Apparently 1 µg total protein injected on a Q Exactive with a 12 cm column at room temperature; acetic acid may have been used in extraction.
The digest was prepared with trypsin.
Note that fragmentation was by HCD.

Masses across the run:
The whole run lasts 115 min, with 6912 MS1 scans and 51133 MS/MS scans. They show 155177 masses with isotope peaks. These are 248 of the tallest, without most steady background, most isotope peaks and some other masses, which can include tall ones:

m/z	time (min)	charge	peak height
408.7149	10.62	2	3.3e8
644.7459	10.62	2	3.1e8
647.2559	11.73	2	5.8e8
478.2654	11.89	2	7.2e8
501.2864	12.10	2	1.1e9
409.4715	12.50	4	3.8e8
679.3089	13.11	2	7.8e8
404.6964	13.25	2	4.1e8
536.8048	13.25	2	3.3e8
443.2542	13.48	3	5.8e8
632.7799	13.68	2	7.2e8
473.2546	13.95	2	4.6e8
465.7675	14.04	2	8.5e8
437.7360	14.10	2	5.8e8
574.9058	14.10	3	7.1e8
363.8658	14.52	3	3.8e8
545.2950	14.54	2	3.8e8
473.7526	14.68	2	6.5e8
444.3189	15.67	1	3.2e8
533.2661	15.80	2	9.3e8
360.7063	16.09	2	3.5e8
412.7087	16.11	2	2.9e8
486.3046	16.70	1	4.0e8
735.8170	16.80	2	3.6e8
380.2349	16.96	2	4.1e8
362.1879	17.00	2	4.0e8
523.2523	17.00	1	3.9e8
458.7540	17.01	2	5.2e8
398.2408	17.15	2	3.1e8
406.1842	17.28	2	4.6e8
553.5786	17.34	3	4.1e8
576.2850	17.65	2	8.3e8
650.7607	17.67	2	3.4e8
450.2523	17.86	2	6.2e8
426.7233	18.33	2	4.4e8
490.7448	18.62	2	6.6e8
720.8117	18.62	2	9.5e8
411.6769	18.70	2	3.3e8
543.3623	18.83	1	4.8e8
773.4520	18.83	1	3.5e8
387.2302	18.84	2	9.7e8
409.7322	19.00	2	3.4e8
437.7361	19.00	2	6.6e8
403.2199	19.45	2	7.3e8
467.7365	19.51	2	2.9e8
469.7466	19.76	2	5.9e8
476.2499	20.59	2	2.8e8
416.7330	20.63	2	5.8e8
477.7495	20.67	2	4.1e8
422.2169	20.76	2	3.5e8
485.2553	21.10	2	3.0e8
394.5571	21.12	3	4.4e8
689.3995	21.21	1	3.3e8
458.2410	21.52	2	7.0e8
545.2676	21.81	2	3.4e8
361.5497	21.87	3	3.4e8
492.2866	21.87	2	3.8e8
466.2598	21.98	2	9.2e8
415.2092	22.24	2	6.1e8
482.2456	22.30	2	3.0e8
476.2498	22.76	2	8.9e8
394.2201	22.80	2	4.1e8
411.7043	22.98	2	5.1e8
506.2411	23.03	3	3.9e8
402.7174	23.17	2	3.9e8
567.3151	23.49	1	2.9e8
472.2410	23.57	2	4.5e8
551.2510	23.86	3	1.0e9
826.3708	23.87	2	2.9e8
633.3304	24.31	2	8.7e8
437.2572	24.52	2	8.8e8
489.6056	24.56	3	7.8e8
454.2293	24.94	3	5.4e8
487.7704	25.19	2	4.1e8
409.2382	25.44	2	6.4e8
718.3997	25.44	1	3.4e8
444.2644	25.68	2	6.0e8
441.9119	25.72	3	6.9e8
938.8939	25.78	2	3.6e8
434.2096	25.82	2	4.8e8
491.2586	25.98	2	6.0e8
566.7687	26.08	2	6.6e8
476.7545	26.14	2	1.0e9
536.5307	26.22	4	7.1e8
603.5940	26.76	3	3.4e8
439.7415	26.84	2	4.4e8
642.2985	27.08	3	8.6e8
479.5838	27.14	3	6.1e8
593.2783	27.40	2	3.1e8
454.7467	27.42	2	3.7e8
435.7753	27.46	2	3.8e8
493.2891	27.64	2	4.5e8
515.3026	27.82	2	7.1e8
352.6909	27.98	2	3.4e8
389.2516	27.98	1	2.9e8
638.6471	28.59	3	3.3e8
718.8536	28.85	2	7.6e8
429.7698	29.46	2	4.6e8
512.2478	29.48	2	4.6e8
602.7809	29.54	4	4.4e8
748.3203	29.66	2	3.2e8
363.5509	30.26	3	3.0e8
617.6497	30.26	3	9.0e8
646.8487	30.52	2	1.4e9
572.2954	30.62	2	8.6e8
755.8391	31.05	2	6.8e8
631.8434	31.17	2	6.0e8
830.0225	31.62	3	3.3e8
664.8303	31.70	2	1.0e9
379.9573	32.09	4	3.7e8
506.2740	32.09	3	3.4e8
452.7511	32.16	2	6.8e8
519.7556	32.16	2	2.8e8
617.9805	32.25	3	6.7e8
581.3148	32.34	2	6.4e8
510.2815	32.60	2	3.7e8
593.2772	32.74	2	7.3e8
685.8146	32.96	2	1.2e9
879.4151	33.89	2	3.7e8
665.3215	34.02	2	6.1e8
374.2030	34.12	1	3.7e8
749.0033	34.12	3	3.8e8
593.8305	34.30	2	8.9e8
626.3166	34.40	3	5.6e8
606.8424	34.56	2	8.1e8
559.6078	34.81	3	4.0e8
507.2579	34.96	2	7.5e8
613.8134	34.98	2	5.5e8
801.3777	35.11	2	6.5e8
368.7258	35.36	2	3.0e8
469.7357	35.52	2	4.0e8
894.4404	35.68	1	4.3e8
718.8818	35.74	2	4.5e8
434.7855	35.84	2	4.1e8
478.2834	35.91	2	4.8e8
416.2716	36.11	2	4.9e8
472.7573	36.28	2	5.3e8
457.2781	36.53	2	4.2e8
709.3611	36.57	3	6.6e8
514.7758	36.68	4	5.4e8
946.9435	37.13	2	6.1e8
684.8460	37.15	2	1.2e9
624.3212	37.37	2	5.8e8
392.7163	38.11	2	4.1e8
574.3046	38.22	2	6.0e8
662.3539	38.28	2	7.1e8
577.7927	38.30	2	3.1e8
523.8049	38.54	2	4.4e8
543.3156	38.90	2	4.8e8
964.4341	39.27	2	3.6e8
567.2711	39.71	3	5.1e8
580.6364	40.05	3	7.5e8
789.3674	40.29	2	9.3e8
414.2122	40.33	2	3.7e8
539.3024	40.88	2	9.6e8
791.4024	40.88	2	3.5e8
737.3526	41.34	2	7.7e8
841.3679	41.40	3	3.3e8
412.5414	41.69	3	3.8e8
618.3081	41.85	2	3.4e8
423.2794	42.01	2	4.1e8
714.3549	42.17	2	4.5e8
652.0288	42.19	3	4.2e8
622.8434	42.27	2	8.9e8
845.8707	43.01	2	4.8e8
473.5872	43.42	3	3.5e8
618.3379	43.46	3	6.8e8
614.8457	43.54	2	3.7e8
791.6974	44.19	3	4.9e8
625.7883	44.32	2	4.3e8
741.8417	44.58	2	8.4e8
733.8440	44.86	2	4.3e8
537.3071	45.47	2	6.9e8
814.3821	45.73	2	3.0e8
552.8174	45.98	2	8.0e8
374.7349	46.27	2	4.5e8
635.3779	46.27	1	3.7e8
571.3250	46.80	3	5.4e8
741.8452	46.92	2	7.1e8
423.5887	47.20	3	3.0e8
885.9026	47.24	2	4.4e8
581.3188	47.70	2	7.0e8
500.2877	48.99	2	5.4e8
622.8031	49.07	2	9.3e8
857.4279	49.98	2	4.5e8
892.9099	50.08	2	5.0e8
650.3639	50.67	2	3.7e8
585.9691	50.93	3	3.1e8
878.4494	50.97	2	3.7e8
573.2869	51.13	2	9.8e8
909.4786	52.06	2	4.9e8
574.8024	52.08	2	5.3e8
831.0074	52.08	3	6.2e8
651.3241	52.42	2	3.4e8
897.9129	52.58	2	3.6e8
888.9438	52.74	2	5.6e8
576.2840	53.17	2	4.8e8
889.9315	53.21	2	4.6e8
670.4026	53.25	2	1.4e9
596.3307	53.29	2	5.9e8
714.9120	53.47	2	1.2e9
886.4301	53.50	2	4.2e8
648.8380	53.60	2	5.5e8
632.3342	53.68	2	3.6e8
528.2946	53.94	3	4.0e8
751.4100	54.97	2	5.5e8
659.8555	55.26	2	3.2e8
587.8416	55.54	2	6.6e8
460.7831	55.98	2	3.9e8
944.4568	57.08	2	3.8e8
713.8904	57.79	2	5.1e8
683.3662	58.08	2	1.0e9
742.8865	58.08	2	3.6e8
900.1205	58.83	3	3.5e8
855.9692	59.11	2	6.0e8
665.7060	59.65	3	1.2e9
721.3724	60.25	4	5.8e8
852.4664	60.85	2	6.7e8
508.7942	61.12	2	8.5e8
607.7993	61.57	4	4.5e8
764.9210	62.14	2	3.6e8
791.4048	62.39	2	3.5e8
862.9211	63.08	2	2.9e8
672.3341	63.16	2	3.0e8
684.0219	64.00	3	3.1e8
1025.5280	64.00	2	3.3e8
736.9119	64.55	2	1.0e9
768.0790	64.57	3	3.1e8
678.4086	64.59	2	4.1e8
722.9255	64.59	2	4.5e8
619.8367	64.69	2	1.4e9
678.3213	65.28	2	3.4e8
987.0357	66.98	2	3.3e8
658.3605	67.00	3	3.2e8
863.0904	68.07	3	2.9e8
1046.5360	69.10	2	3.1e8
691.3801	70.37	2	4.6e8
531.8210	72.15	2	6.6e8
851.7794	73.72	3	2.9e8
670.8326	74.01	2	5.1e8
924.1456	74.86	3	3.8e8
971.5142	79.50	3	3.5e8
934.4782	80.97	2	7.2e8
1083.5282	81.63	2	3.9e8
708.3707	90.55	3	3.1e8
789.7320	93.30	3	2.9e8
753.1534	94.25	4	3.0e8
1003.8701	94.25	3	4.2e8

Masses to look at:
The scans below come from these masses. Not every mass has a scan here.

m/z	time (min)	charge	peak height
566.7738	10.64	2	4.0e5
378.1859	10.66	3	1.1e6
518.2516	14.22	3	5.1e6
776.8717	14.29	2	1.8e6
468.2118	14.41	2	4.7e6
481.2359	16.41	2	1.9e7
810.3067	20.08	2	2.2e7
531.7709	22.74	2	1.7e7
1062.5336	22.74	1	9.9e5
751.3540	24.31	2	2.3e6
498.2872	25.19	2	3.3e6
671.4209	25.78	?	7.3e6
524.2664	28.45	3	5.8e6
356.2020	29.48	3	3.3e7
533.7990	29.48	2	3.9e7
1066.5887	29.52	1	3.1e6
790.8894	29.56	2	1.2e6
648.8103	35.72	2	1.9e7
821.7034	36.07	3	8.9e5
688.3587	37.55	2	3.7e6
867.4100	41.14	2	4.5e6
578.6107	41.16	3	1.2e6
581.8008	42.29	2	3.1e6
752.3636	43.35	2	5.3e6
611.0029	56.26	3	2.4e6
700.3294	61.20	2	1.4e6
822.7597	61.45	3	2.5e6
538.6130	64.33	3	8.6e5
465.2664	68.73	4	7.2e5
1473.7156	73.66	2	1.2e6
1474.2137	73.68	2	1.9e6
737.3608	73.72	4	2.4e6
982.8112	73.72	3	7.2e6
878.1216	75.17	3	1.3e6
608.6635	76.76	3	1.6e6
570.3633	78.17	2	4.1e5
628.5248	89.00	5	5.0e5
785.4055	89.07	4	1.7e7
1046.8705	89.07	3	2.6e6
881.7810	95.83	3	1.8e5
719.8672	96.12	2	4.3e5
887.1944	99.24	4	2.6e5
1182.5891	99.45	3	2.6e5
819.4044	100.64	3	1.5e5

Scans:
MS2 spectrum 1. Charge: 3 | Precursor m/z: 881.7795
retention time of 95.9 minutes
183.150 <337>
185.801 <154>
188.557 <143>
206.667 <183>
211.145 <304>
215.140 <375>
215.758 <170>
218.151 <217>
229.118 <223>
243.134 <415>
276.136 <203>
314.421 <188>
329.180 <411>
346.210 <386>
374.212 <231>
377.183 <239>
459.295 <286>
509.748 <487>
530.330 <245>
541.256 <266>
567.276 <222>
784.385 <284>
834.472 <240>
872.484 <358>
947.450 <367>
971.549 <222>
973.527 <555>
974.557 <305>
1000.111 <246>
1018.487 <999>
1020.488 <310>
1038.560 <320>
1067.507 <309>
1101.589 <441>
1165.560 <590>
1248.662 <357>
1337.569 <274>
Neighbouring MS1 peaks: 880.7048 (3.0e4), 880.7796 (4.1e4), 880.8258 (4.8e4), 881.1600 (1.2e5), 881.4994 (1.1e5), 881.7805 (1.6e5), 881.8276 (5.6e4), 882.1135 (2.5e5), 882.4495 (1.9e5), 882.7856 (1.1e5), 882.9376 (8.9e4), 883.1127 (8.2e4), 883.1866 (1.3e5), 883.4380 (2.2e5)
Fragment matches:
218.151  y2+
346.210  y3+
459.295  y4+
530.330  y5+
872.484  y8+
973.527  y9+
1101.589  y10+
1248.662  y11+
784.385  b8+
947.450  b9+
1018.487  b10+
1165.560  b11+
329.180  y3-NH3+
183.150  internal PI-CO
211.145  internal PI
276.136  internal FQ
377.183  internal FQT
Interpretation: TPINTDAAYAFVMFQTVDQAIQAK
Confidence: 98%

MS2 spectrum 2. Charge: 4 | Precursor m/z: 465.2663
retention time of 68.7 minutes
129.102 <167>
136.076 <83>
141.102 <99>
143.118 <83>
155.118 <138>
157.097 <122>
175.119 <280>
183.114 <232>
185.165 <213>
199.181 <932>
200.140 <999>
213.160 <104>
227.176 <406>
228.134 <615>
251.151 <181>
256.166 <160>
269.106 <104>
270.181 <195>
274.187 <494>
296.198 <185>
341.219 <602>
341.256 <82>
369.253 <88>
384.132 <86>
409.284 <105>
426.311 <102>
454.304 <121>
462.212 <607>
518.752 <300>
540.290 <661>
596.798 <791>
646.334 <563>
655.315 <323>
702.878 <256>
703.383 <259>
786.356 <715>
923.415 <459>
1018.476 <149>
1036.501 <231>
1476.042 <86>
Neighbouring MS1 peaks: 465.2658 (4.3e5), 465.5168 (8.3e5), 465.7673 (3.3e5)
Fragment matches:
175.119  y1+
274.187  y2+
540.290  y4+
655.315  y5+
786.356  y6+
923.415  y7+
462.212  y7++
1036.501  y8+
518.752  y8++
596.798  y10++
646.334  y11++
702.878  y12++
227.176  b2+
341.219  b3+
454.304  b4+
199.181  a2+
426.311  a4+
129.102  internal VG-CO
157.097  internal VG
185.165  internal IV-CO
200.140  internal LN-CO
213.160  internal IV
228.134  internal LN
251.151  internal LH
256.166  internal VGV
269.106  internal HM
270.181  internal IVG
369.253  internal IVGV
384.132  internal HMD
703.383  y12++ 13C
Interpretation: LLNIIVGVLHMDHEVR
Confidence: 99%

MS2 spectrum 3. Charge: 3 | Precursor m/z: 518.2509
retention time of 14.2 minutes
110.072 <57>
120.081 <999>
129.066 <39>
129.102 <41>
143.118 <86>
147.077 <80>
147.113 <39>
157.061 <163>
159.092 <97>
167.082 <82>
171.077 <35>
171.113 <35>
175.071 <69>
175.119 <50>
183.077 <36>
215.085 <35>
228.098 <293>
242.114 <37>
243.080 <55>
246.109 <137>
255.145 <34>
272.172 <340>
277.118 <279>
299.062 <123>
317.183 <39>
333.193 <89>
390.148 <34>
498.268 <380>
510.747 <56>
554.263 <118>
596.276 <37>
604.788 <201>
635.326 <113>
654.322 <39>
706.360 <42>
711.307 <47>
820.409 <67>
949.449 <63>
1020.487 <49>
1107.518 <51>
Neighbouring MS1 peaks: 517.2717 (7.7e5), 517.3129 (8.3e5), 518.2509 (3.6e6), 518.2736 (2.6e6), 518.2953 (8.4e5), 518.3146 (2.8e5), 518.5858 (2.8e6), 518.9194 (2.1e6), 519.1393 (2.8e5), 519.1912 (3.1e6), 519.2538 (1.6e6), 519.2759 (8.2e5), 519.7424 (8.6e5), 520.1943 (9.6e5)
Fragment matches:
175.119  y1+
272.172  y2+
498.268  y4+
635.326  y5+
706.360  y6+
820.409  y7+
949.449  y8+
1020.487  y9+
510.747  y9++
1107.518  y10+
554.263  y10++
604.788  y11++
654.322  y12++
175.071  b2+
246.109  b3+
255.145  y2-NH3+
596.276  y11-NH3++
157.061  b2-H2O+
228.098  b3-H2O+
147.077  a2+
143.118  internal AV-CO
171.113  internal AV
110.072  imm(H)
Interpretation: SSAVTSAENAHPEPR
Confidence: 99%

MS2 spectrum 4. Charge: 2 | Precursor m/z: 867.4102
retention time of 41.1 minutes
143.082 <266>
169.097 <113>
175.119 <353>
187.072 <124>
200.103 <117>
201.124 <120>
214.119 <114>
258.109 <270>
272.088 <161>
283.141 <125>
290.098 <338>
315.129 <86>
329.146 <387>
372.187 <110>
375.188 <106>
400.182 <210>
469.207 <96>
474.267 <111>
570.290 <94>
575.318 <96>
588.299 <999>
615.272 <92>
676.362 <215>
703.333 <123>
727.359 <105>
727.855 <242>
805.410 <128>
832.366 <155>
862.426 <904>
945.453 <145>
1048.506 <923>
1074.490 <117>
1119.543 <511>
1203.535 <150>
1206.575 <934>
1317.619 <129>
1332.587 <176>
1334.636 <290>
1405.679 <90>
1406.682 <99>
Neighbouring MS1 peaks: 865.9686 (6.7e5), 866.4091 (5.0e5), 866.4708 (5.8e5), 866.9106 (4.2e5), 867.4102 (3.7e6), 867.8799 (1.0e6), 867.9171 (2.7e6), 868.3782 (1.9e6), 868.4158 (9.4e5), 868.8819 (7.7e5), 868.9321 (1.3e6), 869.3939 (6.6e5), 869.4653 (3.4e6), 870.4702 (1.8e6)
Fragment matches:
175.119  y1+
474.267  y4+
575.318  y5+
676.362  y6+
805.410  y7+
862.426  y8+
1048.506  y9+
1119.543  y10+
1206.575  y11+
1334.636  y12+
1405.679  y13+
703.333  y13++
143.082  b2+
214.119  b3+
329.146  b4+
400.182  b5+
615.272  b7+
1317.619  y12-NH3+
372.187  a5+
187.072  internal AD
200.103  internal AQ
258.109  internal AAD
315.129  internal DAQ
1406.682  y13+ 13C
Interpretation: AAADAQSAWGETTALDR
Confidence: 99%
Probably co-isolated: SSDIEEELEDPGTGEK (2+, m/z 867.88): b3+ 290.098, y6+ 588.299, y8+ 832.366, y9+ 945.453, y10+ 1074.490, y11+ 1203.535, y12+ 1332.587

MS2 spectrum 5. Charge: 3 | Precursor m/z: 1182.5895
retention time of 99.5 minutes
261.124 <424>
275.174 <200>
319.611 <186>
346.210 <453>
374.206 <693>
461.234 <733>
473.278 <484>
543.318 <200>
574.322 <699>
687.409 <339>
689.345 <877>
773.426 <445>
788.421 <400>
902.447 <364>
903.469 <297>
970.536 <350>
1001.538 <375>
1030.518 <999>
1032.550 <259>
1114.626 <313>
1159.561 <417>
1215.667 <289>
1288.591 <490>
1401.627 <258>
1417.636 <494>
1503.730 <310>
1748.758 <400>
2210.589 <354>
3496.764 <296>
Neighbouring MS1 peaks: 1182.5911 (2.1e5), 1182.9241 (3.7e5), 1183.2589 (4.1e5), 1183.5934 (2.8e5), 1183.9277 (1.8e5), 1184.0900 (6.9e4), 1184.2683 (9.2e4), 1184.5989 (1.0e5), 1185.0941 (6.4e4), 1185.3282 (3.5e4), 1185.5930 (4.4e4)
Fragment matches:
275.174  y2+
346.210  y3+
461.234  y4+
574.322  y5+
689.345  y6+
788.421  y7+
902.447  y8+
1030.518  y10+
1159.561  y11+
1288.591  y12+
1417.636  y13+
687.409  b6+
1215.667  b11+
970.536  b9-NH3+
261.124  internal PY
374.206  internal LPY
473.278  internal PYLV
Interpretation: TLPYLVSNVVELLDLEDNTEEEGANVDLDAQK
Confidence: 90%

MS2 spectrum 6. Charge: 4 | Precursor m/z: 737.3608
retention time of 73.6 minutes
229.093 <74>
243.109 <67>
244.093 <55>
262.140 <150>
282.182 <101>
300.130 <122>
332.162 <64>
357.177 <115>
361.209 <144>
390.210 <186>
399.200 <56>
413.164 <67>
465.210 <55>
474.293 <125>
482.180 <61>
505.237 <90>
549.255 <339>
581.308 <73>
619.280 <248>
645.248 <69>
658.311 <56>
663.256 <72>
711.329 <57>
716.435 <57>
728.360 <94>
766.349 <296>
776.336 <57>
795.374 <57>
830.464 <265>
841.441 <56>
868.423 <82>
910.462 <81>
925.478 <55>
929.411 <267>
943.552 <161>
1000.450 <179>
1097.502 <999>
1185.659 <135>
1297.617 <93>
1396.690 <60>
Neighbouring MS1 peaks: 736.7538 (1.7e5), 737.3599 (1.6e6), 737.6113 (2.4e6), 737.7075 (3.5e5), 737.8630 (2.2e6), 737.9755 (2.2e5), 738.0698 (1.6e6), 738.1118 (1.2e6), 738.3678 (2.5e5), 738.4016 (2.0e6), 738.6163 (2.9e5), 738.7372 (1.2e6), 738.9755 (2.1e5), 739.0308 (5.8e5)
Fragment matches:
390.210  y3+
505.237  y4+
619.280  y5+
766.349  y6+
929.411  y7+
465.210  y7++
1000.450  y8+
1097.502  y9+
549.255  y9++
1297.617  y11+
1396.690  y12+
413.164  b4-H2O+
663.256  b6-H2O+
229.093  internal NN
300.130  internal NNA
332.162  internal PAY
399.200  internal VNNA
Interpretation: ETAESYLGTTVNNAVVTVPAYFNDSQR
Confidence: 90%
Probably co-isolated: SIGNAGLDISVNQLNEIIVDK (3+, m/z 738.07): y2+ 262.140, y3+ 361.209, y4+ 474.293, b8+ 728.360, y7+ 830.464, b9+ 841.441, y8+ 943.552

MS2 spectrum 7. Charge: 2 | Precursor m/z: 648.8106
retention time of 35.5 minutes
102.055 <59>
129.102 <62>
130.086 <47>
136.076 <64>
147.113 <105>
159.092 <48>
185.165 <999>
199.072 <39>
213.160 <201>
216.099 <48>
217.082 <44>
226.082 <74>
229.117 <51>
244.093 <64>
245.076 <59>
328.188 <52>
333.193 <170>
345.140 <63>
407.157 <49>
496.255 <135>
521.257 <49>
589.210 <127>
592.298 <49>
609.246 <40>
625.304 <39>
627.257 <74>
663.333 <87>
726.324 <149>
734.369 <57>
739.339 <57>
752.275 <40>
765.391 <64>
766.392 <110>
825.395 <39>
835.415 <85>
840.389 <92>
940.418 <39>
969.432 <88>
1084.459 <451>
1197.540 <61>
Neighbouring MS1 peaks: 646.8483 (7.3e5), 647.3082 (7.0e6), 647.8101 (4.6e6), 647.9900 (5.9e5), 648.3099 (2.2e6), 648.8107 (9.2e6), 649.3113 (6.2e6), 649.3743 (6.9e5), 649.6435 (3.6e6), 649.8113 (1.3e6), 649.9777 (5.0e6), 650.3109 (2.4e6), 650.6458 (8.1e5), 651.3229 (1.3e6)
Fragment matches:
147.113  y1+
333.193  y2+
496.255  y3+
625.304  y4+
739.339  y5+
840.389  y6+
969.432  y7+
1084.459  y8+
1197.540  y9+
213.160  b2+
328.188  b3+
129.102  y1-H2O+
130.086  y1-NH3+
185.165  a2+
216.099  internal TN
217.082  internal DE-CO
226.082  internal NE-H2O
229.117  internal ID
244.093  internal NE
245.076  internal DE
345.140  internal ETN
407.157  internal NEY
102.055  imm(E)
136.076  imm(Y)
159.092  imm(W)
Interpretation: VIDETNEYWK
Confidence: 99%
Probably co-isolated: C(cam)HDTLVVDTATAAATSGEK (3+, m/z 649.64): y5+ 521.257, y6+ 592.298, b5+ 627.257, y7+ 663.333, b6+ 726.324, y8+ 734.369, b7+ 825.395, y9+ 835.415, b8+ 940.418

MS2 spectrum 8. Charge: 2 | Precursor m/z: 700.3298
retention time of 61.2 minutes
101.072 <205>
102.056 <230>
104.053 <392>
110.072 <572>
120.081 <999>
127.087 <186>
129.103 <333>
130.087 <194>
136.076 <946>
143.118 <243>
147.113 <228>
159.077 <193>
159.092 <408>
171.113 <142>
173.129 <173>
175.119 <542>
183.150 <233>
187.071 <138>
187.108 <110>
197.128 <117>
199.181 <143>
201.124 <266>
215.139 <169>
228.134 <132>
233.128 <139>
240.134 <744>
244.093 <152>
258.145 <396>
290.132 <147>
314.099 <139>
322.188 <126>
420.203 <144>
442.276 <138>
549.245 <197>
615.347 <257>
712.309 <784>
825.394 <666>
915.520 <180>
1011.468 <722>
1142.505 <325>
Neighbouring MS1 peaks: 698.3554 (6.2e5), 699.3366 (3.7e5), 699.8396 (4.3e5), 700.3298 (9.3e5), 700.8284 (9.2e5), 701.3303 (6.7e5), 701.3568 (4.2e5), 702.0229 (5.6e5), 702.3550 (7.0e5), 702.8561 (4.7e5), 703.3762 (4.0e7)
Fragment matches:
175.119  y1+
420.203  y3+
549.245  y4+
712.309  y5+
825.394  y6+
1011.468  y7+
1142.505  y8+
159.077  b2+
258.145  b3+
240.134  b3-H2O+
187.108  internal SV
244.093  internal EN
102.056  imm(E)
104.053  imm(M)
136.076  imm(Y)
159.092  imm(W)
Interpretation: ASVMWLYENMR
Confidence: 99%

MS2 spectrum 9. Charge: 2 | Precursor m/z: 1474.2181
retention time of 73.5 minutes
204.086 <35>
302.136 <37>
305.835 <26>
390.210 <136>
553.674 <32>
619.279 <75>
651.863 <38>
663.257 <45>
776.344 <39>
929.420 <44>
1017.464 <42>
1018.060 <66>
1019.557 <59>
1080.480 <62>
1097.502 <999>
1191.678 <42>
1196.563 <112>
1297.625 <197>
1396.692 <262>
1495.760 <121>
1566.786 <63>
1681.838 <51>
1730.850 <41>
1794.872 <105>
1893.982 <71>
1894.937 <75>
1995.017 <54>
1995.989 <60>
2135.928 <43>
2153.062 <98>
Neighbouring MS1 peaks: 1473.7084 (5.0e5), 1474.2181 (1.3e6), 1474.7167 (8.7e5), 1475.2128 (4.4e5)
Fragment matches:
390.210  y3+
619.279  y5+
929.420  y7+
1097.502  y9+
1196.563  y10+
1297.625  y11+
1396.692  y12+
1495.760  y13+
1566.786  y14+
1794.872  y16+
1893.982  y17+
1995.017  y18+
2153.062  y20+
302.136  b3+
1080.480  y9-NH3+
663.257  b6-H2O+
776.344  b7-H2O+
Interpretation: ETAESYLGTTVNNAVVTVPAYFNDSQR isolated at M+1
Confidence: 98%

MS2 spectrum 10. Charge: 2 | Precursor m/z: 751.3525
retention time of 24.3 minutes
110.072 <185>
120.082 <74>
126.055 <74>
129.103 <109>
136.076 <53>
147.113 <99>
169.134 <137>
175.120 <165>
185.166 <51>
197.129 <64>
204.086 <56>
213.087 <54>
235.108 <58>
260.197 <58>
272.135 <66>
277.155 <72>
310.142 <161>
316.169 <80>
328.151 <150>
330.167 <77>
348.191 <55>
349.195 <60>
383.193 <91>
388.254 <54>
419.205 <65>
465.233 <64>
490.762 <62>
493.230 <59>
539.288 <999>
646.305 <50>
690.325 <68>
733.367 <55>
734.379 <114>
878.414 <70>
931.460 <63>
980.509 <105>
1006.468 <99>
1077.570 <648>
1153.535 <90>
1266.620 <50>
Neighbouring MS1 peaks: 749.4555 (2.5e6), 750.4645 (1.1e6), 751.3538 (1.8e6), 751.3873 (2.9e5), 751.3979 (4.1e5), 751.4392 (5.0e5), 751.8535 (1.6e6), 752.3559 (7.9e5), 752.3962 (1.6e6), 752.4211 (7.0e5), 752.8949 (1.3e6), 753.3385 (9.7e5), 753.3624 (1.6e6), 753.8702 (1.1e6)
Fragment matches:
175.120  y1+
690.325  y6+
878.414  y8+
1006.468  y9+
1153.535  y10+
110.072  imm(H)
120.082  imm(F)
Interpretation: PNHFQTSAGNC(cam)LR
Confidence: 90%

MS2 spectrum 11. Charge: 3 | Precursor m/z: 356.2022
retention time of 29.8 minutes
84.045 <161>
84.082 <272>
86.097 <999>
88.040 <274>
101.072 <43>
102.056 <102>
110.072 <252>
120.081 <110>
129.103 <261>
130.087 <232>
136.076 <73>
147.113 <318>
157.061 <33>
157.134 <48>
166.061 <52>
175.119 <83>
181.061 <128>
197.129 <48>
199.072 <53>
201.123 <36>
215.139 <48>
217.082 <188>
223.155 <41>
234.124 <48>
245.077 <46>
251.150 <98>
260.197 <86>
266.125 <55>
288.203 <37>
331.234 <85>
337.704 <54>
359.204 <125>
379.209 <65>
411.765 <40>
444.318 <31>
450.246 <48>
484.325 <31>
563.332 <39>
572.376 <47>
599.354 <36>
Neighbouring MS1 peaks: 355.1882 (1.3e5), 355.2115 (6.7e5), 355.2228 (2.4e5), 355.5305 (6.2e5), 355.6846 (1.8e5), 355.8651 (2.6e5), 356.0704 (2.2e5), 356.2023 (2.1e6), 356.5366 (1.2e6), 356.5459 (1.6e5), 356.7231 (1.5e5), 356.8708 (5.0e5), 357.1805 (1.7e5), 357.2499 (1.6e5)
Fragment matches:
147.113  y1+
260.197  y2+
331.234  y3+
444.318  y4+
572.376  y5+
411.765  y7++
245.077  b2+
129.103  y1-H2O+
130.087  y1-NH3+
88.040  a1+
217.082  a2+
223.155  internal LH-CO
251.150  internal LH
266.125  internal HQ
379.209  internal LHQ
450.246  internal HQIA
84.045  imm(E-H2O)
84.082  imm(K-NH3)
86.097  imm(L/I)
101.072  imm(Q)
102.056  imm(E)
110.072  imm(H)
Interpretation: DELHQIALK
Confidence: 99%

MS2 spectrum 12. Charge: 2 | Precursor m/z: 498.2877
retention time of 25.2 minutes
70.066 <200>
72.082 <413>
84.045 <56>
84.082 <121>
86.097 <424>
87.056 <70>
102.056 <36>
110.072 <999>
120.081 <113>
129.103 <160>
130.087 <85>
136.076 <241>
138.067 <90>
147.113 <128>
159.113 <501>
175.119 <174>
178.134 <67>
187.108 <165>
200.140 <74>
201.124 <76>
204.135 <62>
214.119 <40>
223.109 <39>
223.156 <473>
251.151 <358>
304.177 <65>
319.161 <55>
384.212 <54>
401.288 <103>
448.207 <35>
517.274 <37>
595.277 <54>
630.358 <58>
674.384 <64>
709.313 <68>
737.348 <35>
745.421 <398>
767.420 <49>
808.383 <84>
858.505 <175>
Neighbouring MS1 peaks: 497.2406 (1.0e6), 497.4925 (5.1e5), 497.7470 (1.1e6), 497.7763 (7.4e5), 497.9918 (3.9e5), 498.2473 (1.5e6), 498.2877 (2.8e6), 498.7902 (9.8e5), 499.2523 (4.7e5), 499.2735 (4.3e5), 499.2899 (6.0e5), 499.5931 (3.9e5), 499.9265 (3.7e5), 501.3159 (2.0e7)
Fragment matches:
175.119  y1+
401.288  y3+
674.384  y6+
745.421  y7+
858.505  y8+
251.151  b2+
304.177  b3-H2O+
223.156  a2+
86.097  imm(L/I)
110.072  imm(H)
Interpretation: HLATGDLLR
Confidence: 99%

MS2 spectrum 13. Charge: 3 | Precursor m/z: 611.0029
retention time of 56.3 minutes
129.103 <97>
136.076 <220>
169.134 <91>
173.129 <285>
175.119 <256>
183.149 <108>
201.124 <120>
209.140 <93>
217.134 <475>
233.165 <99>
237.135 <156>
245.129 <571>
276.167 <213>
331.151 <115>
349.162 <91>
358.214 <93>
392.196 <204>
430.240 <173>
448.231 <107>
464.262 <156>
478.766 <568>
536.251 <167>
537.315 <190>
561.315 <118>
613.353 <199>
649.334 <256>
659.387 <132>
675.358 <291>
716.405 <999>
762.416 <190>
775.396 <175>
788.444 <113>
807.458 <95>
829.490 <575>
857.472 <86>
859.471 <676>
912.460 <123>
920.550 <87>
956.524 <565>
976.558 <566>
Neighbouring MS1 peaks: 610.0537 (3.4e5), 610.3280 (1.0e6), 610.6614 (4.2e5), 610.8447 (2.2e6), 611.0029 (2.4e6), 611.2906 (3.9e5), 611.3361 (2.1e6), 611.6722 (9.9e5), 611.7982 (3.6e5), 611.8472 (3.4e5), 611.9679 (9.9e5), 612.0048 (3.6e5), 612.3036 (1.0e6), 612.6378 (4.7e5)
Fragment matches:
175.119  y1+
276.167  y2+
536.251  y4+
649.334  y5+
762.416  y6+
859.471  y7+
430.240  y7++
956.524  y8+
478.766  y8++
349.162  b3+
448.231  b4+
561.315  b5+
675.358  b6+
788.444  b7+
331.151  b3-H2O+
173.129  internal IS-CO
201.124  internal IS
209.140  internal HV-CO
237.135  internal HV
358.214  internal LLM
464.262  internal HVLN
Interpretation: NPHVLNISPPLLMETR
Confidence: 99%

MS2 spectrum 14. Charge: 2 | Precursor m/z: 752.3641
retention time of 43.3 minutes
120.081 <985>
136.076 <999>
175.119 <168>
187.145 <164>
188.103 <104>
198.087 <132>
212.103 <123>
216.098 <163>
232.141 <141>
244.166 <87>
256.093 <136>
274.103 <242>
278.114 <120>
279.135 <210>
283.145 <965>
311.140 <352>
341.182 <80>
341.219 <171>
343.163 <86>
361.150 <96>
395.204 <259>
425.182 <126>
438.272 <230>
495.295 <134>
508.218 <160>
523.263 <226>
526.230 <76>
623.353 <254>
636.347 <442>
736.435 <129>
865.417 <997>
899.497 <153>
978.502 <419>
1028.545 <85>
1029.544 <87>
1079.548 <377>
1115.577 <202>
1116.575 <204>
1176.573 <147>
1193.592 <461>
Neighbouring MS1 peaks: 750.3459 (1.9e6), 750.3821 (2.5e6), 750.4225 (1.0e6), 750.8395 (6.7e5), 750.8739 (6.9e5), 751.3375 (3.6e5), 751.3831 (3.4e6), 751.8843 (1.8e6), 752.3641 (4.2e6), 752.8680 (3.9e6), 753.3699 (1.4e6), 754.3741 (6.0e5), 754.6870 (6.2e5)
Fragment matches:
175.119  y1+
232.141  y2+
395.204  y3+
523.263  y4+
636.347  y5+
865.417  y7+
978.502  y8+
1079.548  y9+
1193.592  y10+
311.140  b2+
425.182  b3+
526.230  b4+
1176.573  y10-NH3+
508.218  b4-H2O+
283.145  a2+
188.103  internal NT-CO
198.087  internal NT-H2O
216.098  internal NT
278.114  internal YN
343.163  internal IND
120.081  imm(F)
136.076  imm(Y)
Interpretation: FYNTINDIQYGR
Confidence: 99%

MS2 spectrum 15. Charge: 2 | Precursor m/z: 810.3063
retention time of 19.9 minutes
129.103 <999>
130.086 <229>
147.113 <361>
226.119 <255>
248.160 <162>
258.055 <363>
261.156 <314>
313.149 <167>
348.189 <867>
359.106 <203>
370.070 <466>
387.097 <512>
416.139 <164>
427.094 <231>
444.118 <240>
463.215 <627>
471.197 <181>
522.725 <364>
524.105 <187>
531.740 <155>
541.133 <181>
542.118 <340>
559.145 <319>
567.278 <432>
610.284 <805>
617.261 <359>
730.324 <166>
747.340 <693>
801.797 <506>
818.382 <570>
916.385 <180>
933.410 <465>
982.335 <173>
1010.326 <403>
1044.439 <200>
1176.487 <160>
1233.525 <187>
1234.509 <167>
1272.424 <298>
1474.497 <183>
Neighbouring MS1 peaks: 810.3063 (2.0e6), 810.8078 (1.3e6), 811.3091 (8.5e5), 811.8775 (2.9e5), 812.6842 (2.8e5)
Fragment matches:
147.113  y1+
261.156  y2+
348.189  y3+
463.215  y4+
610.284  y5+
747.340  y6+
818.382  y7+
933.410  y8+
1176.487  y10+
1233.525  y11+
617.261  y11++
258.055  b2+
387.097  b3+
444.118  b4+
559.145  b5+
1010.326  b9+
1272.424  b11+
129.103  y1-H2O+
130.086  y1-NH3+
916.385  y8-NH3+
1044.439  y9-NH3+
522.725  y9-NH3++
370.070  b3-NH3+
427.094  b4-NH3+
541.133  b5-H2O+
542.118  b5-NH3+
359.106  a3+
982.335  a9+
801.797  prec-NH3++
416.139  internal GDQD
471.197  internal DAHF
Interpretation: C(cam)N(-nh3)EGDQDAHFDSNK
Confidence: 75%

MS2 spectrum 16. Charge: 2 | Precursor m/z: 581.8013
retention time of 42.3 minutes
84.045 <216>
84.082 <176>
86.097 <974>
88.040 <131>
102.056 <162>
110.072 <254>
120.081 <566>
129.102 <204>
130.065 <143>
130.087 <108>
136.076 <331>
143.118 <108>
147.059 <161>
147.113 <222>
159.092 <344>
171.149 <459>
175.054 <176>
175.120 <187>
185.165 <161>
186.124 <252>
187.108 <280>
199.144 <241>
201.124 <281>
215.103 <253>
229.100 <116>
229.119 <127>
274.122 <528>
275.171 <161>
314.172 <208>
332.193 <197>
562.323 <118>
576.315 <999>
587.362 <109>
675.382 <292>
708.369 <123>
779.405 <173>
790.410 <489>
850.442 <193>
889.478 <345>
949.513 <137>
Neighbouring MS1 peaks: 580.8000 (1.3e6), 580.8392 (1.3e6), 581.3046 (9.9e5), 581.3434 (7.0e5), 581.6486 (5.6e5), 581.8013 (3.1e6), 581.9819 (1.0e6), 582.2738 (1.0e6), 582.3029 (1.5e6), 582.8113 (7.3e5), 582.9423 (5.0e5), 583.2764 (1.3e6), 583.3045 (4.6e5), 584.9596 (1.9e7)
Fragment matches:
147.113  y1+
275.171  y3+
332.193  y4+
576.315  y6+
675.382  y7+
790.410  y8+
889.478  y9+
175.054  b2+
274.122  b3+
129.102  y1-H2O+
130.087  y1-NH3+
201.124  y2-NH3+
147.059  a2+
171.149  internal VV-CO
187.108  internal VD-CO
199.144  internal VV
215.103  internal VD
314.172  internal VVD
84.082  imm(K-NH3)
88.040  imm(D)
120.081  imm(F)
Interpretation: CAVVDVPFGGAK
Confidence: 99%

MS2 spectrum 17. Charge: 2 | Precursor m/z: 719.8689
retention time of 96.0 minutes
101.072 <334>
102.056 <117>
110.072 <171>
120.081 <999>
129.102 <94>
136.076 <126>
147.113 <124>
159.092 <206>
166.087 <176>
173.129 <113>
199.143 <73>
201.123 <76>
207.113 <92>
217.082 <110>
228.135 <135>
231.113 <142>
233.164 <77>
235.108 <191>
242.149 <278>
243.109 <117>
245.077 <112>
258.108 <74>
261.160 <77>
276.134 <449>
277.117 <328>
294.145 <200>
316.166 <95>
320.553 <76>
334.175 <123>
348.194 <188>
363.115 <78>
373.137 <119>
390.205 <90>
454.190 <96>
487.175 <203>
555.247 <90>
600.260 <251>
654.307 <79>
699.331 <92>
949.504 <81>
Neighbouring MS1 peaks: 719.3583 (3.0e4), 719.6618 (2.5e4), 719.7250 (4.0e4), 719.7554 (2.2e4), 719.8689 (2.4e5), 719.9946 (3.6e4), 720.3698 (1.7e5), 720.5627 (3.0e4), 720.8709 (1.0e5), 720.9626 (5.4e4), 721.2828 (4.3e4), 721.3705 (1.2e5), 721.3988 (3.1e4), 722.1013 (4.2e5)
Fragment matches:
166.087  y1+
294.145  y2+
245.077  b2+
373.137  b3+
487.175  b4+
600.260  b5+
699.331  b6+
276.134  y2-H2O+
277.117  y2-NH3+
390.205  y3-NH3+
217.082  a2+
199.143  internal VV
207.113  internal SF-CO
228.135  internal NL
233.164  internal FL-CO
235.108  internal SF
242.149  internal LQ
243.109  internal QN
258.108  internal EQ
261.160  internal FL
316.166  internal VSF-H2O
334.175  internal VSF
348.194  internal SFL
101.072  imm(Q)
102.056  imm(E)
120.081  imm(F)
Interpretation: DEQNLVVSFLQF
Confidence: 99%

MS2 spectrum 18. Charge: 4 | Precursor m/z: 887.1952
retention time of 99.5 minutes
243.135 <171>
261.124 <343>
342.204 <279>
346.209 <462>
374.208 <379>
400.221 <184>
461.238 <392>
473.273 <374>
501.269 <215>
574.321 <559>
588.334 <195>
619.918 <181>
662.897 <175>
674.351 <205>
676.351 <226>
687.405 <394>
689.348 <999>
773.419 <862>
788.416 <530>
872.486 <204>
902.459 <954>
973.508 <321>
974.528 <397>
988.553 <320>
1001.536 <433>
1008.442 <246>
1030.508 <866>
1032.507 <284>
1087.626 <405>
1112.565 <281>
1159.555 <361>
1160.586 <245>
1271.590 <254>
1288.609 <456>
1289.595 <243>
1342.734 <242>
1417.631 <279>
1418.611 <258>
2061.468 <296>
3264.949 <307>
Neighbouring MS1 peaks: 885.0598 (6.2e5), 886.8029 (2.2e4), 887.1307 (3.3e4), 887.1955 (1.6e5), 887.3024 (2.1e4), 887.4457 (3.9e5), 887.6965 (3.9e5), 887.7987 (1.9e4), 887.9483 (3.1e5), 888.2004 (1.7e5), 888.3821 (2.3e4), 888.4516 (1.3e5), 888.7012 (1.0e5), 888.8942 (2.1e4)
Same neutral mass as scan 5, at another charge and at about the same time. Recurring here: that scan's y5+, y6+, y7+, y8+, y10+, y11+, y12+ and y13+.
Fragment matches:
346.209  y3+
461.238  y4+
574.321  y5+
689.348  y6+
788.416  y7+
902.459  y8+
973.508  y9+
1030.508  y10+
1159.555  y11+
1288.609  y12+
1417.631  y13+
588.334  b5+
687.405  b6+
1271.590  y12-NH3+
243.135  internal EL
261.124  internal PY
342.204  internal VEL
374.208  internal LPY
400.221  internal VSNV
473.273  internal PYLV
674.351  internal PYLVSN
Interpretation: TLPYLVSNVVELLDLEDNTEEEGANVDLDAQK
Confidence: 90%

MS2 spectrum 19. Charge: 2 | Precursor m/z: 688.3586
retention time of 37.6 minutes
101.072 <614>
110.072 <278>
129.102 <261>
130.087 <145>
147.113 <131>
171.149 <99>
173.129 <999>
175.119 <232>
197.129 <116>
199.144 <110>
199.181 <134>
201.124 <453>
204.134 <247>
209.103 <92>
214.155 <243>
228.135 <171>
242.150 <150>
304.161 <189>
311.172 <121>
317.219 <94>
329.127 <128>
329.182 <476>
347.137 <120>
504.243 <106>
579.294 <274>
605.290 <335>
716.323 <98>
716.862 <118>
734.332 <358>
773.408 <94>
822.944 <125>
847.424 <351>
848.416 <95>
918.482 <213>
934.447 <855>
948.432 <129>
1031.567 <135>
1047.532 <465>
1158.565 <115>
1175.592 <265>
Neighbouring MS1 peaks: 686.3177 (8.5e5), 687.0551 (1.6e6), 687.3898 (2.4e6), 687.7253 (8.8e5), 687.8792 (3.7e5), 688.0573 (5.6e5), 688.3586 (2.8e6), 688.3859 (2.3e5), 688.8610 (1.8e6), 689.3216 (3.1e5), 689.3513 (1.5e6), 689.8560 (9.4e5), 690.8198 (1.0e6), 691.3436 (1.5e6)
Fragment matches:
175.119  y1+
304.161  y2+
504.243  y4+
605.290  y5+
734.332  y6+
847.424  y7+
934.447  y8+
1047.532  y9+
1175.592  y10+
201.124  b2+
329.182  b3+
716.323  y6-H2O+
1158.565  y10-NH3+
579.294  y10-H2O++
311.172  b3-H2O+
173.129  a2+
214.155  internal QL-CO
228.135  internal VQ
242.150  internal QL
101.072  imm(Q)
Interpretation: TVQLSLETAEER
Confidence: 99%

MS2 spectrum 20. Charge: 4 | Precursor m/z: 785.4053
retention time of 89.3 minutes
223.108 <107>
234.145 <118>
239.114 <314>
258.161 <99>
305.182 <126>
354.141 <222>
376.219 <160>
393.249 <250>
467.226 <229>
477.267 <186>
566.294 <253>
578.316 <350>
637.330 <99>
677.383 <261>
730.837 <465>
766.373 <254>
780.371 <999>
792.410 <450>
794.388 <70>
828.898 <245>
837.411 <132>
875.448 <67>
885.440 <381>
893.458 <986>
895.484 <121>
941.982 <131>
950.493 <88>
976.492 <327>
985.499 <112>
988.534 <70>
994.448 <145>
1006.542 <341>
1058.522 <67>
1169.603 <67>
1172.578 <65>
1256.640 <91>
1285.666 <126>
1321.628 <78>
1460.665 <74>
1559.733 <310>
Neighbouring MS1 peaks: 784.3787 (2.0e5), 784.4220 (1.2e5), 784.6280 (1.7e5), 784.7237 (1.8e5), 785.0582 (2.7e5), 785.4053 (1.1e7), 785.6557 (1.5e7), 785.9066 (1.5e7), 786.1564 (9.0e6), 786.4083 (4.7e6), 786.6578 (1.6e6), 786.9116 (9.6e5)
Fragment matches:
234.145  y2+
305.182  y3+
376.219  y4+
477.267  y5+
578.316  y6+
677.383  y7+
792.410  y8+
893.458  y9+
1006.542  y10+
1169.603  y11+
1256.640  y12+
239.114  b2+
354.141  b3+
467.226  b4+
566.294  b5+
637.330  b6+
766.373  b7+
837.411  b8+
950.493  b9+
1460.665  b13+
730.837  b13++
1559.733  b14+
780.371  b14++
828.898  b15++
885.440  b16++
941.982  b17++
985.499  b18++
875.448  y9-H2O+
988.534  y10-H2O+
976.492  b18-H2O++
Interpretation: THDLVAEAIEEHDVPILSYLTDVTTAASK
Confidence: 99%

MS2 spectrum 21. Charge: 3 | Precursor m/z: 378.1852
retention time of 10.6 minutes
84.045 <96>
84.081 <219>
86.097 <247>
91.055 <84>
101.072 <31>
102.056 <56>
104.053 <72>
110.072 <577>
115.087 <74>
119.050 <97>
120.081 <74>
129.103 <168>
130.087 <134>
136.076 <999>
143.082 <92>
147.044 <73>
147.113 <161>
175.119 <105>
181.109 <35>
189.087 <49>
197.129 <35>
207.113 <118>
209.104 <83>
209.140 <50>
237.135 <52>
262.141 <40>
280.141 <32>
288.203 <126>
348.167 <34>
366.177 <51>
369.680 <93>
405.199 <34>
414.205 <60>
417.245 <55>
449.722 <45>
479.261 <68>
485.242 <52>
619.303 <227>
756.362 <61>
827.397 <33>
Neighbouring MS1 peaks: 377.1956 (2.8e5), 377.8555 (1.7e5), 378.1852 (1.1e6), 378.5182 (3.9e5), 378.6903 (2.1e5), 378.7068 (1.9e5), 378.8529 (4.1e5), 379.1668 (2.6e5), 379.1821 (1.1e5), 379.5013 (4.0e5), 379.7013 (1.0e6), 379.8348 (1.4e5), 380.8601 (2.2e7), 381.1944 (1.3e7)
Fragment matches:
175.119  y1+
288.203  y2+
417.245  y3+
619.303  y5+
756.362  y6+
827.397  y7+
414.205  y7++
449.722  y8++
485.242  y9++
369.680  y6-H2O++
405.199  y7-H2O++
207.113  a2+
115.087  internal AA-CO
143.082  internal AA
181.109  internal AH-CO
209.104  internal AH
280.141  internal AAH
84.045  imm(E-H2O)
86.097  imm(L/I)
102.056  imm(E)
110.072  imm(H)
136.076  imm(Y)
Interpretation: YAAAHSDEIR
Confidence: 99%

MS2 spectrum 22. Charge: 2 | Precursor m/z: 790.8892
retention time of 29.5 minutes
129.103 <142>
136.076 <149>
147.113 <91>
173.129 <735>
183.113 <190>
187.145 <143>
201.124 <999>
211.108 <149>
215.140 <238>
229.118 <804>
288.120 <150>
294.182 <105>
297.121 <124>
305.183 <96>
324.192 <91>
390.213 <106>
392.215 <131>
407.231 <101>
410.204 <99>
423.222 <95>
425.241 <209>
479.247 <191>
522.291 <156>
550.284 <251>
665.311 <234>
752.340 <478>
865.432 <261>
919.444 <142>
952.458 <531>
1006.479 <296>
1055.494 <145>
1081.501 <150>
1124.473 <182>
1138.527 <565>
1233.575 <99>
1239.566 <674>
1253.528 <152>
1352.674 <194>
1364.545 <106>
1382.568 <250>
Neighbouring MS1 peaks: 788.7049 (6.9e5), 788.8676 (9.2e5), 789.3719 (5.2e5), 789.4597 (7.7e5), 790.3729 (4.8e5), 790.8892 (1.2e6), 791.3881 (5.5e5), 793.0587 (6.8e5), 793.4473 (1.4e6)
Fragment matches:
147.113  y1+
305.183  y3+
392.215  y4+
479.247  y5+
550.284  y6+
665.311  y7+
752.340  y8+
865.432  y9+
952.458  y10+
1081.501  y11+
1138.527  y12+
1239.566  y13+
229.118  b2+
129.103  y1-H2O+
211.108  b2-H2O+
324.192  b3-H2O+
425.241  b4-H2O+
201.124  a2+
187.145  internal IT-CO
215.140  internal IT
288.120  internal TGE
Interpretation: EVITGESLSDASSSAK
Confidence: 99%

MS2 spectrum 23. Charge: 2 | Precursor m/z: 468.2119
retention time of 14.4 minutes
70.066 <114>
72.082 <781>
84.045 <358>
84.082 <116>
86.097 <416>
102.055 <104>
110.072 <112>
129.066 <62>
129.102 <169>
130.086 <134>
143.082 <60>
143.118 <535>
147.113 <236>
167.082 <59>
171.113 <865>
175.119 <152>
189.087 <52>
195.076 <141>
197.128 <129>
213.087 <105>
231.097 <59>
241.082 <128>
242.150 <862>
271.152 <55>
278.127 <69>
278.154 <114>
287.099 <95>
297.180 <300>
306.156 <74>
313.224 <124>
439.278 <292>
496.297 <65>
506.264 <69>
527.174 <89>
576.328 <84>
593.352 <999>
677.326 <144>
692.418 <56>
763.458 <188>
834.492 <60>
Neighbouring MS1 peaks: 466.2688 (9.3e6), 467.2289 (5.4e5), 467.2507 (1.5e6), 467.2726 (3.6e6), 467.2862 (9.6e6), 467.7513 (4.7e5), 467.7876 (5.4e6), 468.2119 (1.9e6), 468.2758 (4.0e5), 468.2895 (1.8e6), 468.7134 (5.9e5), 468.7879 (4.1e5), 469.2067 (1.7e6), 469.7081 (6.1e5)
Fragment matches:
147.113  y1+
278.154  y2+
506.264  y4+
677.326  y6+
129.102  y1-H2O+
130.086  y1-NH3+
241.082  b2-H2O+
527.174  b5-H2O+
102.055  a1+
231.097  a2+
84.045  imm(E-H2O)
84.082  imm(K-NH3)
86.097  imm(L/I)
Interpretation: EEGNDLMK
Confidence: 99%

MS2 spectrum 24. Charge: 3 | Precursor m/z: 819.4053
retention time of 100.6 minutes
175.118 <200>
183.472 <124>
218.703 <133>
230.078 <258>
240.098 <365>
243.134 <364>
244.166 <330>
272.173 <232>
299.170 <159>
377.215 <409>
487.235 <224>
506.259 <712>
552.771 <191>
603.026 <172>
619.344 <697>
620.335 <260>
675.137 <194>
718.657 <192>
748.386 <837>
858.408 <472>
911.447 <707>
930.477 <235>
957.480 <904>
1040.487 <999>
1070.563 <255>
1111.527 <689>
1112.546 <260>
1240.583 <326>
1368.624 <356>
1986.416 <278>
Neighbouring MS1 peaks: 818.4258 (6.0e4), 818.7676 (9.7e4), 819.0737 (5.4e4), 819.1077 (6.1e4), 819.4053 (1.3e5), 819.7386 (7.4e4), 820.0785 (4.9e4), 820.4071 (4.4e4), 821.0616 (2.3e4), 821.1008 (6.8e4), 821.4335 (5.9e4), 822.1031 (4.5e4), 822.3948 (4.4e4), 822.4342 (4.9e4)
Fragment matches:
175.118  y1+
377.215  y3+
506.259  y4+
619.344  y5+
748.386  y6+
911.447  y7+
1040.487  y8+
1111.527  y9+
1368.624  y11+
243.134  internal IE
299.170  internal GQI
Interpretation: IGM(ox)GQIEEVIEQAEYELETTR isolated at M+2
Confidence: 90%

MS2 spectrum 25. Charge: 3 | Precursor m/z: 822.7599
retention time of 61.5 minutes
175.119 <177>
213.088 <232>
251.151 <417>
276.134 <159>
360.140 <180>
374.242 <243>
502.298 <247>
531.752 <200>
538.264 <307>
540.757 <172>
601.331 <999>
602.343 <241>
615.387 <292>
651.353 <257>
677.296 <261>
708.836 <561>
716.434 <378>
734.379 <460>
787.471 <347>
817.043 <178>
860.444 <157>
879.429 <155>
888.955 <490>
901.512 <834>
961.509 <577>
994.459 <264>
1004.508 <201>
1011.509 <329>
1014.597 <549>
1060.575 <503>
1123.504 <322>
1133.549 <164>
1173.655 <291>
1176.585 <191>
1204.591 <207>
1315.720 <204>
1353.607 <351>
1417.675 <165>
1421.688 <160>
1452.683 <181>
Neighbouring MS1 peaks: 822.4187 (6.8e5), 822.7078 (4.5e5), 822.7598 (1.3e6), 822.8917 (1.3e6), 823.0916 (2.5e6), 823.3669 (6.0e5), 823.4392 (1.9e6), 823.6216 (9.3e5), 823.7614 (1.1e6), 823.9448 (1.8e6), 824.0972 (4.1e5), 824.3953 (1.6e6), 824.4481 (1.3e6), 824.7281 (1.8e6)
Fragment matches:
374.242  y3+
502.298  y4+
615.387  y5+
716.434  y6+
787.471  y7+
901.512  y8+
1014.597  y9+
1315.720  y12+
251.151  b2+
538.264  b5+
651.353  b6+
879.429  b9+
540.757  b11++
1353.607  b14+
677.296  b14++
1452.683  b15+
531.752  b11-H2O++
1133.549  b12-H2O+
Interpretation: IHTADIGGNNSASDVINATLQNIK
Confidence: 99%
Probably co-isolated: EETLLVNIGSLSTGGR (2+, m/z 823.44): y1+ 175.119, b3+ 360.140, y8+ 734.379, y10+ 961.509, y11+ 1060.575, y12+ 1173.655

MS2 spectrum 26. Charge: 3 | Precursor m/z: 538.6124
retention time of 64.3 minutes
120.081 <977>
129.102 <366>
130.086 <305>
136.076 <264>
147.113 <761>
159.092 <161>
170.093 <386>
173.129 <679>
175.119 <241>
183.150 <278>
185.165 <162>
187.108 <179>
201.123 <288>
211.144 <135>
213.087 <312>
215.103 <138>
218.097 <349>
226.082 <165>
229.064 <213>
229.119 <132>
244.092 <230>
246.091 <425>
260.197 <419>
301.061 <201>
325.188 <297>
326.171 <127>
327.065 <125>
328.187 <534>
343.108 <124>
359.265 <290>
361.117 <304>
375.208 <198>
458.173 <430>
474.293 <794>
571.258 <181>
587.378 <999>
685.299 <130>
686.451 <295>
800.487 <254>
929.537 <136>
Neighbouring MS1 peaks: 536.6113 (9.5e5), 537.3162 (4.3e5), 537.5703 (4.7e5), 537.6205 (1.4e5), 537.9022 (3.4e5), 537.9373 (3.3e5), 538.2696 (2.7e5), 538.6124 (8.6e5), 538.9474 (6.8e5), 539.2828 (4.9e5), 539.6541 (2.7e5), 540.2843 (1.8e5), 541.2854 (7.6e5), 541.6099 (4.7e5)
Fragment matches:
147.113  y1+
260.197  y2+
359.265  y3+
474.293  y4+
587.378  y5+
686.451  y6+
800.487  y7+
929.537  y8+
246.091  b2+
361.117  b3+
458.173  b4+
571.258  b5+
685.299  b6+
129.102  y1-H2O+
130.086  y1-NH3+
229.064  b2-NH3+
343.108  b3-H2O+
218.097  a2+
183.150  internal PL-CO
187.108  internal DV-CO
201.123  internal ID-CO
211.144  internal PL
213.087  internal DP
215.103  internal DV
226.082  internal NE-H2O
229.119  internal ID
244.092  internal NE
325.188  internal PLN
326.171  internal DPL
328.187  internal VID
Interpretation: NMDPLNENVIDVLK
Confidence: 99%

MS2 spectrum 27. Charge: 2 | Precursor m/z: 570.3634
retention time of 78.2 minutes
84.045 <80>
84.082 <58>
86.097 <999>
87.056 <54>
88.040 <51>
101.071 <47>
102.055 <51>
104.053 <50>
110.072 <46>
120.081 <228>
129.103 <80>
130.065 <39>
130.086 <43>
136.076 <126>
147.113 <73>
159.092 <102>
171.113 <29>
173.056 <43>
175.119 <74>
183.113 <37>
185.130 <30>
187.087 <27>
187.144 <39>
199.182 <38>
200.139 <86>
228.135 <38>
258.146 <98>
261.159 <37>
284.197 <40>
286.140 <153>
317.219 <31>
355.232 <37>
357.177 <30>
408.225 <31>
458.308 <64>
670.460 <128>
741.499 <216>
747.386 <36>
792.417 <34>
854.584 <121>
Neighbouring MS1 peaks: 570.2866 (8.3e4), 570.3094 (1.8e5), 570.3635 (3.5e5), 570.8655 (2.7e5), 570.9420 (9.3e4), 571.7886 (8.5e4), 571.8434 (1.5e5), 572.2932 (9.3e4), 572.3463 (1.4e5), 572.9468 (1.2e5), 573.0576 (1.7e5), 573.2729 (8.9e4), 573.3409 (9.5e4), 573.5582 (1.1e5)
Fragment matches:
175.119  y1+
458.308  y4+
670.460  y6+
741.499  y7+
854.584  y8+
173.056  b2+
286.140  b3+
88.040  a1+
258.146  a3+
171.113  internal GL
185.130  internal LA
284.197  internal GLL
355.232  internal GLLA
86.097  imm(L/I)
Interpretation: DGLLAVIAVIR
Confidence: 99%

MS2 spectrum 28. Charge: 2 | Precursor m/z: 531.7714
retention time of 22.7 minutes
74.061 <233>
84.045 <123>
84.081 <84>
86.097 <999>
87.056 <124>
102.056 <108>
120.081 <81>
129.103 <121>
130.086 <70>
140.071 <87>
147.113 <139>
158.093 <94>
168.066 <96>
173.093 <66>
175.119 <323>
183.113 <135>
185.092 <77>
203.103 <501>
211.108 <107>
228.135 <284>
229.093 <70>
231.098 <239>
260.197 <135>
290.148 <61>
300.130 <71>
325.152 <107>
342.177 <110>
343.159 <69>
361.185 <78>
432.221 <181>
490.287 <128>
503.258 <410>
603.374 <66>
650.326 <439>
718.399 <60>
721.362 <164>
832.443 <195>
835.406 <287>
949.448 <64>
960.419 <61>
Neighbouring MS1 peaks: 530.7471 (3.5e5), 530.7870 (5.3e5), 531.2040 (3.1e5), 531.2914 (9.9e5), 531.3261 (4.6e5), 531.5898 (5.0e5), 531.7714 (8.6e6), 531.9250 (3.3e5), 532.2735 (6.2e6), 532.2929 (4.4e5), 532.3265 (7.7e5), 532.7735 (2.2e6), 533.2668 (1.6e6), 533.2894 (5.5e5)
Fragment matches:
175.119  y1+
290.148  y2+
361.185  y3+
432.221  y4+
503.258  y5+
650.326  y6+
721.362  y7+
835.406  y8+
949.448  y9+
228.135  b2+
342.177  b3+
158.093  y1-NH3+
211.108  b2-NH3+
325.152  b3-NH3+
229.093  internal NN
300.130  internal NNA
86.097  imm(L/I)
87.056  imm(N)
120.081  imm(F)
Interpretation: LNNAFAAADR
Confidence: 99%

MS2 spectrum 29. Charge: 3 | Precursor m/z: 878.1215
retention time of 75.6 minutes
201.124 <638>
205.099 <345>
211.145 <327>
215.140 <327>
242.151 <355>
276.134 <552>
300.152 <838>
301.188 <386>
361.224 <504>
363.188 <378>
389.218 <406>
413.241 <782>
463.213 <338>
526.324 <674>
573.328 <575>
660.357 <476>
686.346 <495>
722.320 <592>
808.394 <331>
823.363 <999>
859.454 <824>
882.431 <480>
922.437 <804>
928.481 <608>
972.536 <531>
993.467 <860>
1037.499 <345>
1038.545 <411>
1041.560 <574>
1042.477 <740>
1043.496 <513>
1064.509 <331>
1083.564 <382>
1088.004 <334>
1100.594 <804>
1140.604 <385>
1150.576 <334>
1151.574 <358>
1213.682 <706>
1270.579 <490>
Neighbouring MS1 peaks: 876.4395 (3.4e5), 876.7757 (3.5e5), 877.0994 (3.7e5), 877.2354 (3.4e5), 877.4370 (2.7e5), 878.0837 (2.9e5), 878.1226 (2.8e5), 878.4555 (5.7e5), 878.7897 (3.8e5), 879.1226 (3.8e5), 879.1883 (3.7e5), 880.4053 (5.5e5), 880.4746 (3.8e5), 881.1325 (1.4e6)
Fragment matches:
463.213  y4+
722.320  y6+
823.363  y7+
922.437  y8+
993.467  y9+
1064.509  y10+
205.099  b2+
276.134  b3+
389.218  b4+
573.328  b6+
361.224  a4+
242.151  internal GAI
Interpretation: FGAIIAQGLLDIGGQNAAVTMQNSDK
Confidence: 90%

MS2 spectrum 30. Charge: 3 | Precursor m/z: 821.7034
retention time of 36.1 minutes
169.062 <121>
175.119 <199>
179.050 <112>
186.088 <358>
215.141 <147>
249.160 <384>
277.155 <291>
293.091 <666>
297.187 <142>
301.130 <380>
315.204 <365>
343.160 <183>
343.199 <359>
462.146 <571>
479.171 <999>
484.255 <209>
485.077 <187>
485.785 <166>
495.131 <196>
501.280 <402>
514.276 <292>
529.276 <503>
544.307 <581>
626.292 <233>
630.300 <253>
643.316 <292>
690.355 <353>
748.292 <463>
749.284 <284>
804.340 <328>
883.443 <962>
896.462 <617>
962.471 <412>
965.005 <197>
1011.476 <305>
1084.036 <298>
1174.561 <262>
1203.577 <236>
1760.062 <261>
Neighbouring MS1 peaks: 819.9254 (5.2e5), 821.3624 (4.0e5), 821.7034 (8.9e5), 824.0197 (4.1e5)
Fragment matches:
175.119  y1+
514.276  y4+
896.462  y8+
1174.561  y10+
748.292  b7+
Interpretation: SSAHSDYPISDQYDGPLDTTHR isolated at M+1
Confidence: 90%

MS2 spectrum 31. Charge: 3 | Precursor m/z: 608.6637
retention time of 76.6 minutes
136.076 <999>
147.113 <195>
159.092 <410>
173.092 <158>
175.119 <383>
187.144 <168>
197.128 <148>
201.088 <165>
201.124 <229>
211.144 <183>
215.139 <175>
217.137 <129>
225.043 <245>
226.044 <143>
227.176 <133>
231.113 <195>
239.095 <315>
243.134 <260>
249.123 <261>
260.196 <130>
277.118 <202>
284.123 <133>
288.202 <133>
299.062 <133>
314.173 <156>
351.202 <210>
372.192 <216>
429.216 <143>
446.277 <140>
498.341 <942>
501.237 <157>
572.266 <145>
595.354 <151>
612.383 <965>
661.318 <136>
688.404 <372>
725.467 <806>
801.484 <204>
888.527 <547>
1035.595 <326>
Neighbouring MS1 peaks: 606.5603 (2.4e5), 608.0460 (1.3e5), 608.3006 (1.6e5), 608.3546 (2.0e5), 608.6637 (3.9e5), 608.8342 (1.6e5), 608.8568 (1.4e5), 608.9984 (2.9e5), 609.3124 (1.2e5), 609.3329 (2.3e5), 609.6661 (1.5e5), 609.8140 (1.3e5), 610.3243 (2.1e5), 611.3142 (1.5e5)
Fragment matches:
175.119  y1+
288.202  y2+
498.341  y4+
612.383  y5+
725.467  y6+
888.527  y7+
1035.595  y8+
277.118  b2+
661.318  b6+
595.354  y5-NH3+
372.192  b3-H2O+
501.237  b4-H2O+
572.266  b5-H2O+
249.123  a2+
173.092  internal EA-CO
201.088  internal EA
211.144  internal PI
215.139  internal IE-CO
227.176  internal IL
243.134  internal IE
136.076  imm(Y)
Interpretation: EFIEAAQFYINPILR
Confidence: 99%

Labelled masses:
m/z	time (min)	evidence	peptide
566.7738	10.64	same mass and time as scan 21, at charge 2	YAAAHSDEIR
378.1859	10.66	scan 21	YAAAHSDEIR
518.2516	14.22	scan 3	SSAVTSAENAHPEPR
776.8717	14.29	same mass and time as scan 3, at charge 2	SSAVTSAENAHPEPR
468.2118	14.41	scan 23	EEGNDLMK
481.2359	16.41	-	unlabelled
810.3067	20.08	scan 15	C(cam)N(-nh3)EGDQDAHFDSNK (uncertain)
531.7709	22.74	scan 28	LNNAFAAADR
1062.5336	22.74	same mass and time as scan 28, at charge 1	LNNAFAAADR
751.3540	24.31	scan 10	PNHFQTSAGNC(cam)LR
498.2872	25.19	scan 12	HLATGDLLR
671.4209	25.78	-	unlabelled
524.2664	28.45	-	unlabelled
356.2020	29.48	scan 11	DELHQIALK
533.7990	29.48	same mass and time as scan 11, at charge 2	DELHQIALK
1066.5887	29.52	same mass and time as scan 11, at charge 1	DELHQIALK
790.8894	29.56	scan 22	EVITGESLSDASSSAK
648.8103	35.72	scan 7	VIDETNEYWK
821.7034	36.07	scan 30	SSAHSDYPISDQYDGPLDTTHR isolated at M+1
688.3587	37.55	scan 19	TVQLSLETAEER
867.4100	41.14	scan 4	AAADAQSAWGETTALDR
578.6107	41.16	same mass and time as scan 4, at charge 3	AAADAQSAWGETTALDR
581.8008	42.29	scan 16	CAVVDVPFGGAK
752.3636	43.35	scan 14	FYNTINDIQYGR
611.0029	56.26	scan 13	NPHVLNISPPLLMETR
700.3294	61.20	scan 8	ASVMWLYENMR
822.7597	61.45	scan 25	IHTADIGGNNSASDVINATLQNIK
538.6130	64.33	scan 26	NMDPLNENVIDVLK
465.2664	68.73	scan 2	LLNIIVGVLHMDHEVR
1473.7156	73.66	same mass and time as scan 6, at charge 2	ETAESYLGTTVNNAVVTVPAYFNDSQR
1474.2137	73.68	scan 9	ETAESYLGTTVNNAVVTVPAYFNDSQR isolated at M+1
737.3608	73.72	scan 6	ETAESYLGTTVNNAVVTVPAYFNDSQR
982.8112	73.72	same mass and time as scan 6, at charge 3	ETAESYLGTTVNNAVVTVPAYFNDSQR
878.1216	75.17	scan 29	FGAIIAQGLLDIGGQNAAVTMQNSDK
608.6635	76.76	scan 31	EFIEAAQFYINPILR
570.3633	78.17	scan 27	DGLLAVIAVIR
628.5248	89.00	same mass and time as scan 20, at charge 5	THDLVAEAIEEHDVPILSYLTDVTTAASK
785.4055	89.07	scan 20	THDLVAEAIEEHDVPILSYLTDVTTAASK
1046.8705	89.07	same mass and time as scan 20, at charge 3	THDLVAEAIEEHDVPILSYLTDVTTAASK
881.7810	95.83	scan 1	TPINTDAAYAFVMFQTVDQAIQAK
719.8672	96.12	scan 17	DEQNLVVSFLQF
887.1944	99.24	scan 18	TLPYLVSNVVELLDLEDNTEEEGANVDLDAQK
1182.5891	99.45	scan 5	TLPYLVSNVVELLDLEDNTEEEGANVDLDAQK
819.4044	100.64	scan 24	IGM(ox)GQIEEVIEQAEYELETTR isolated at M+2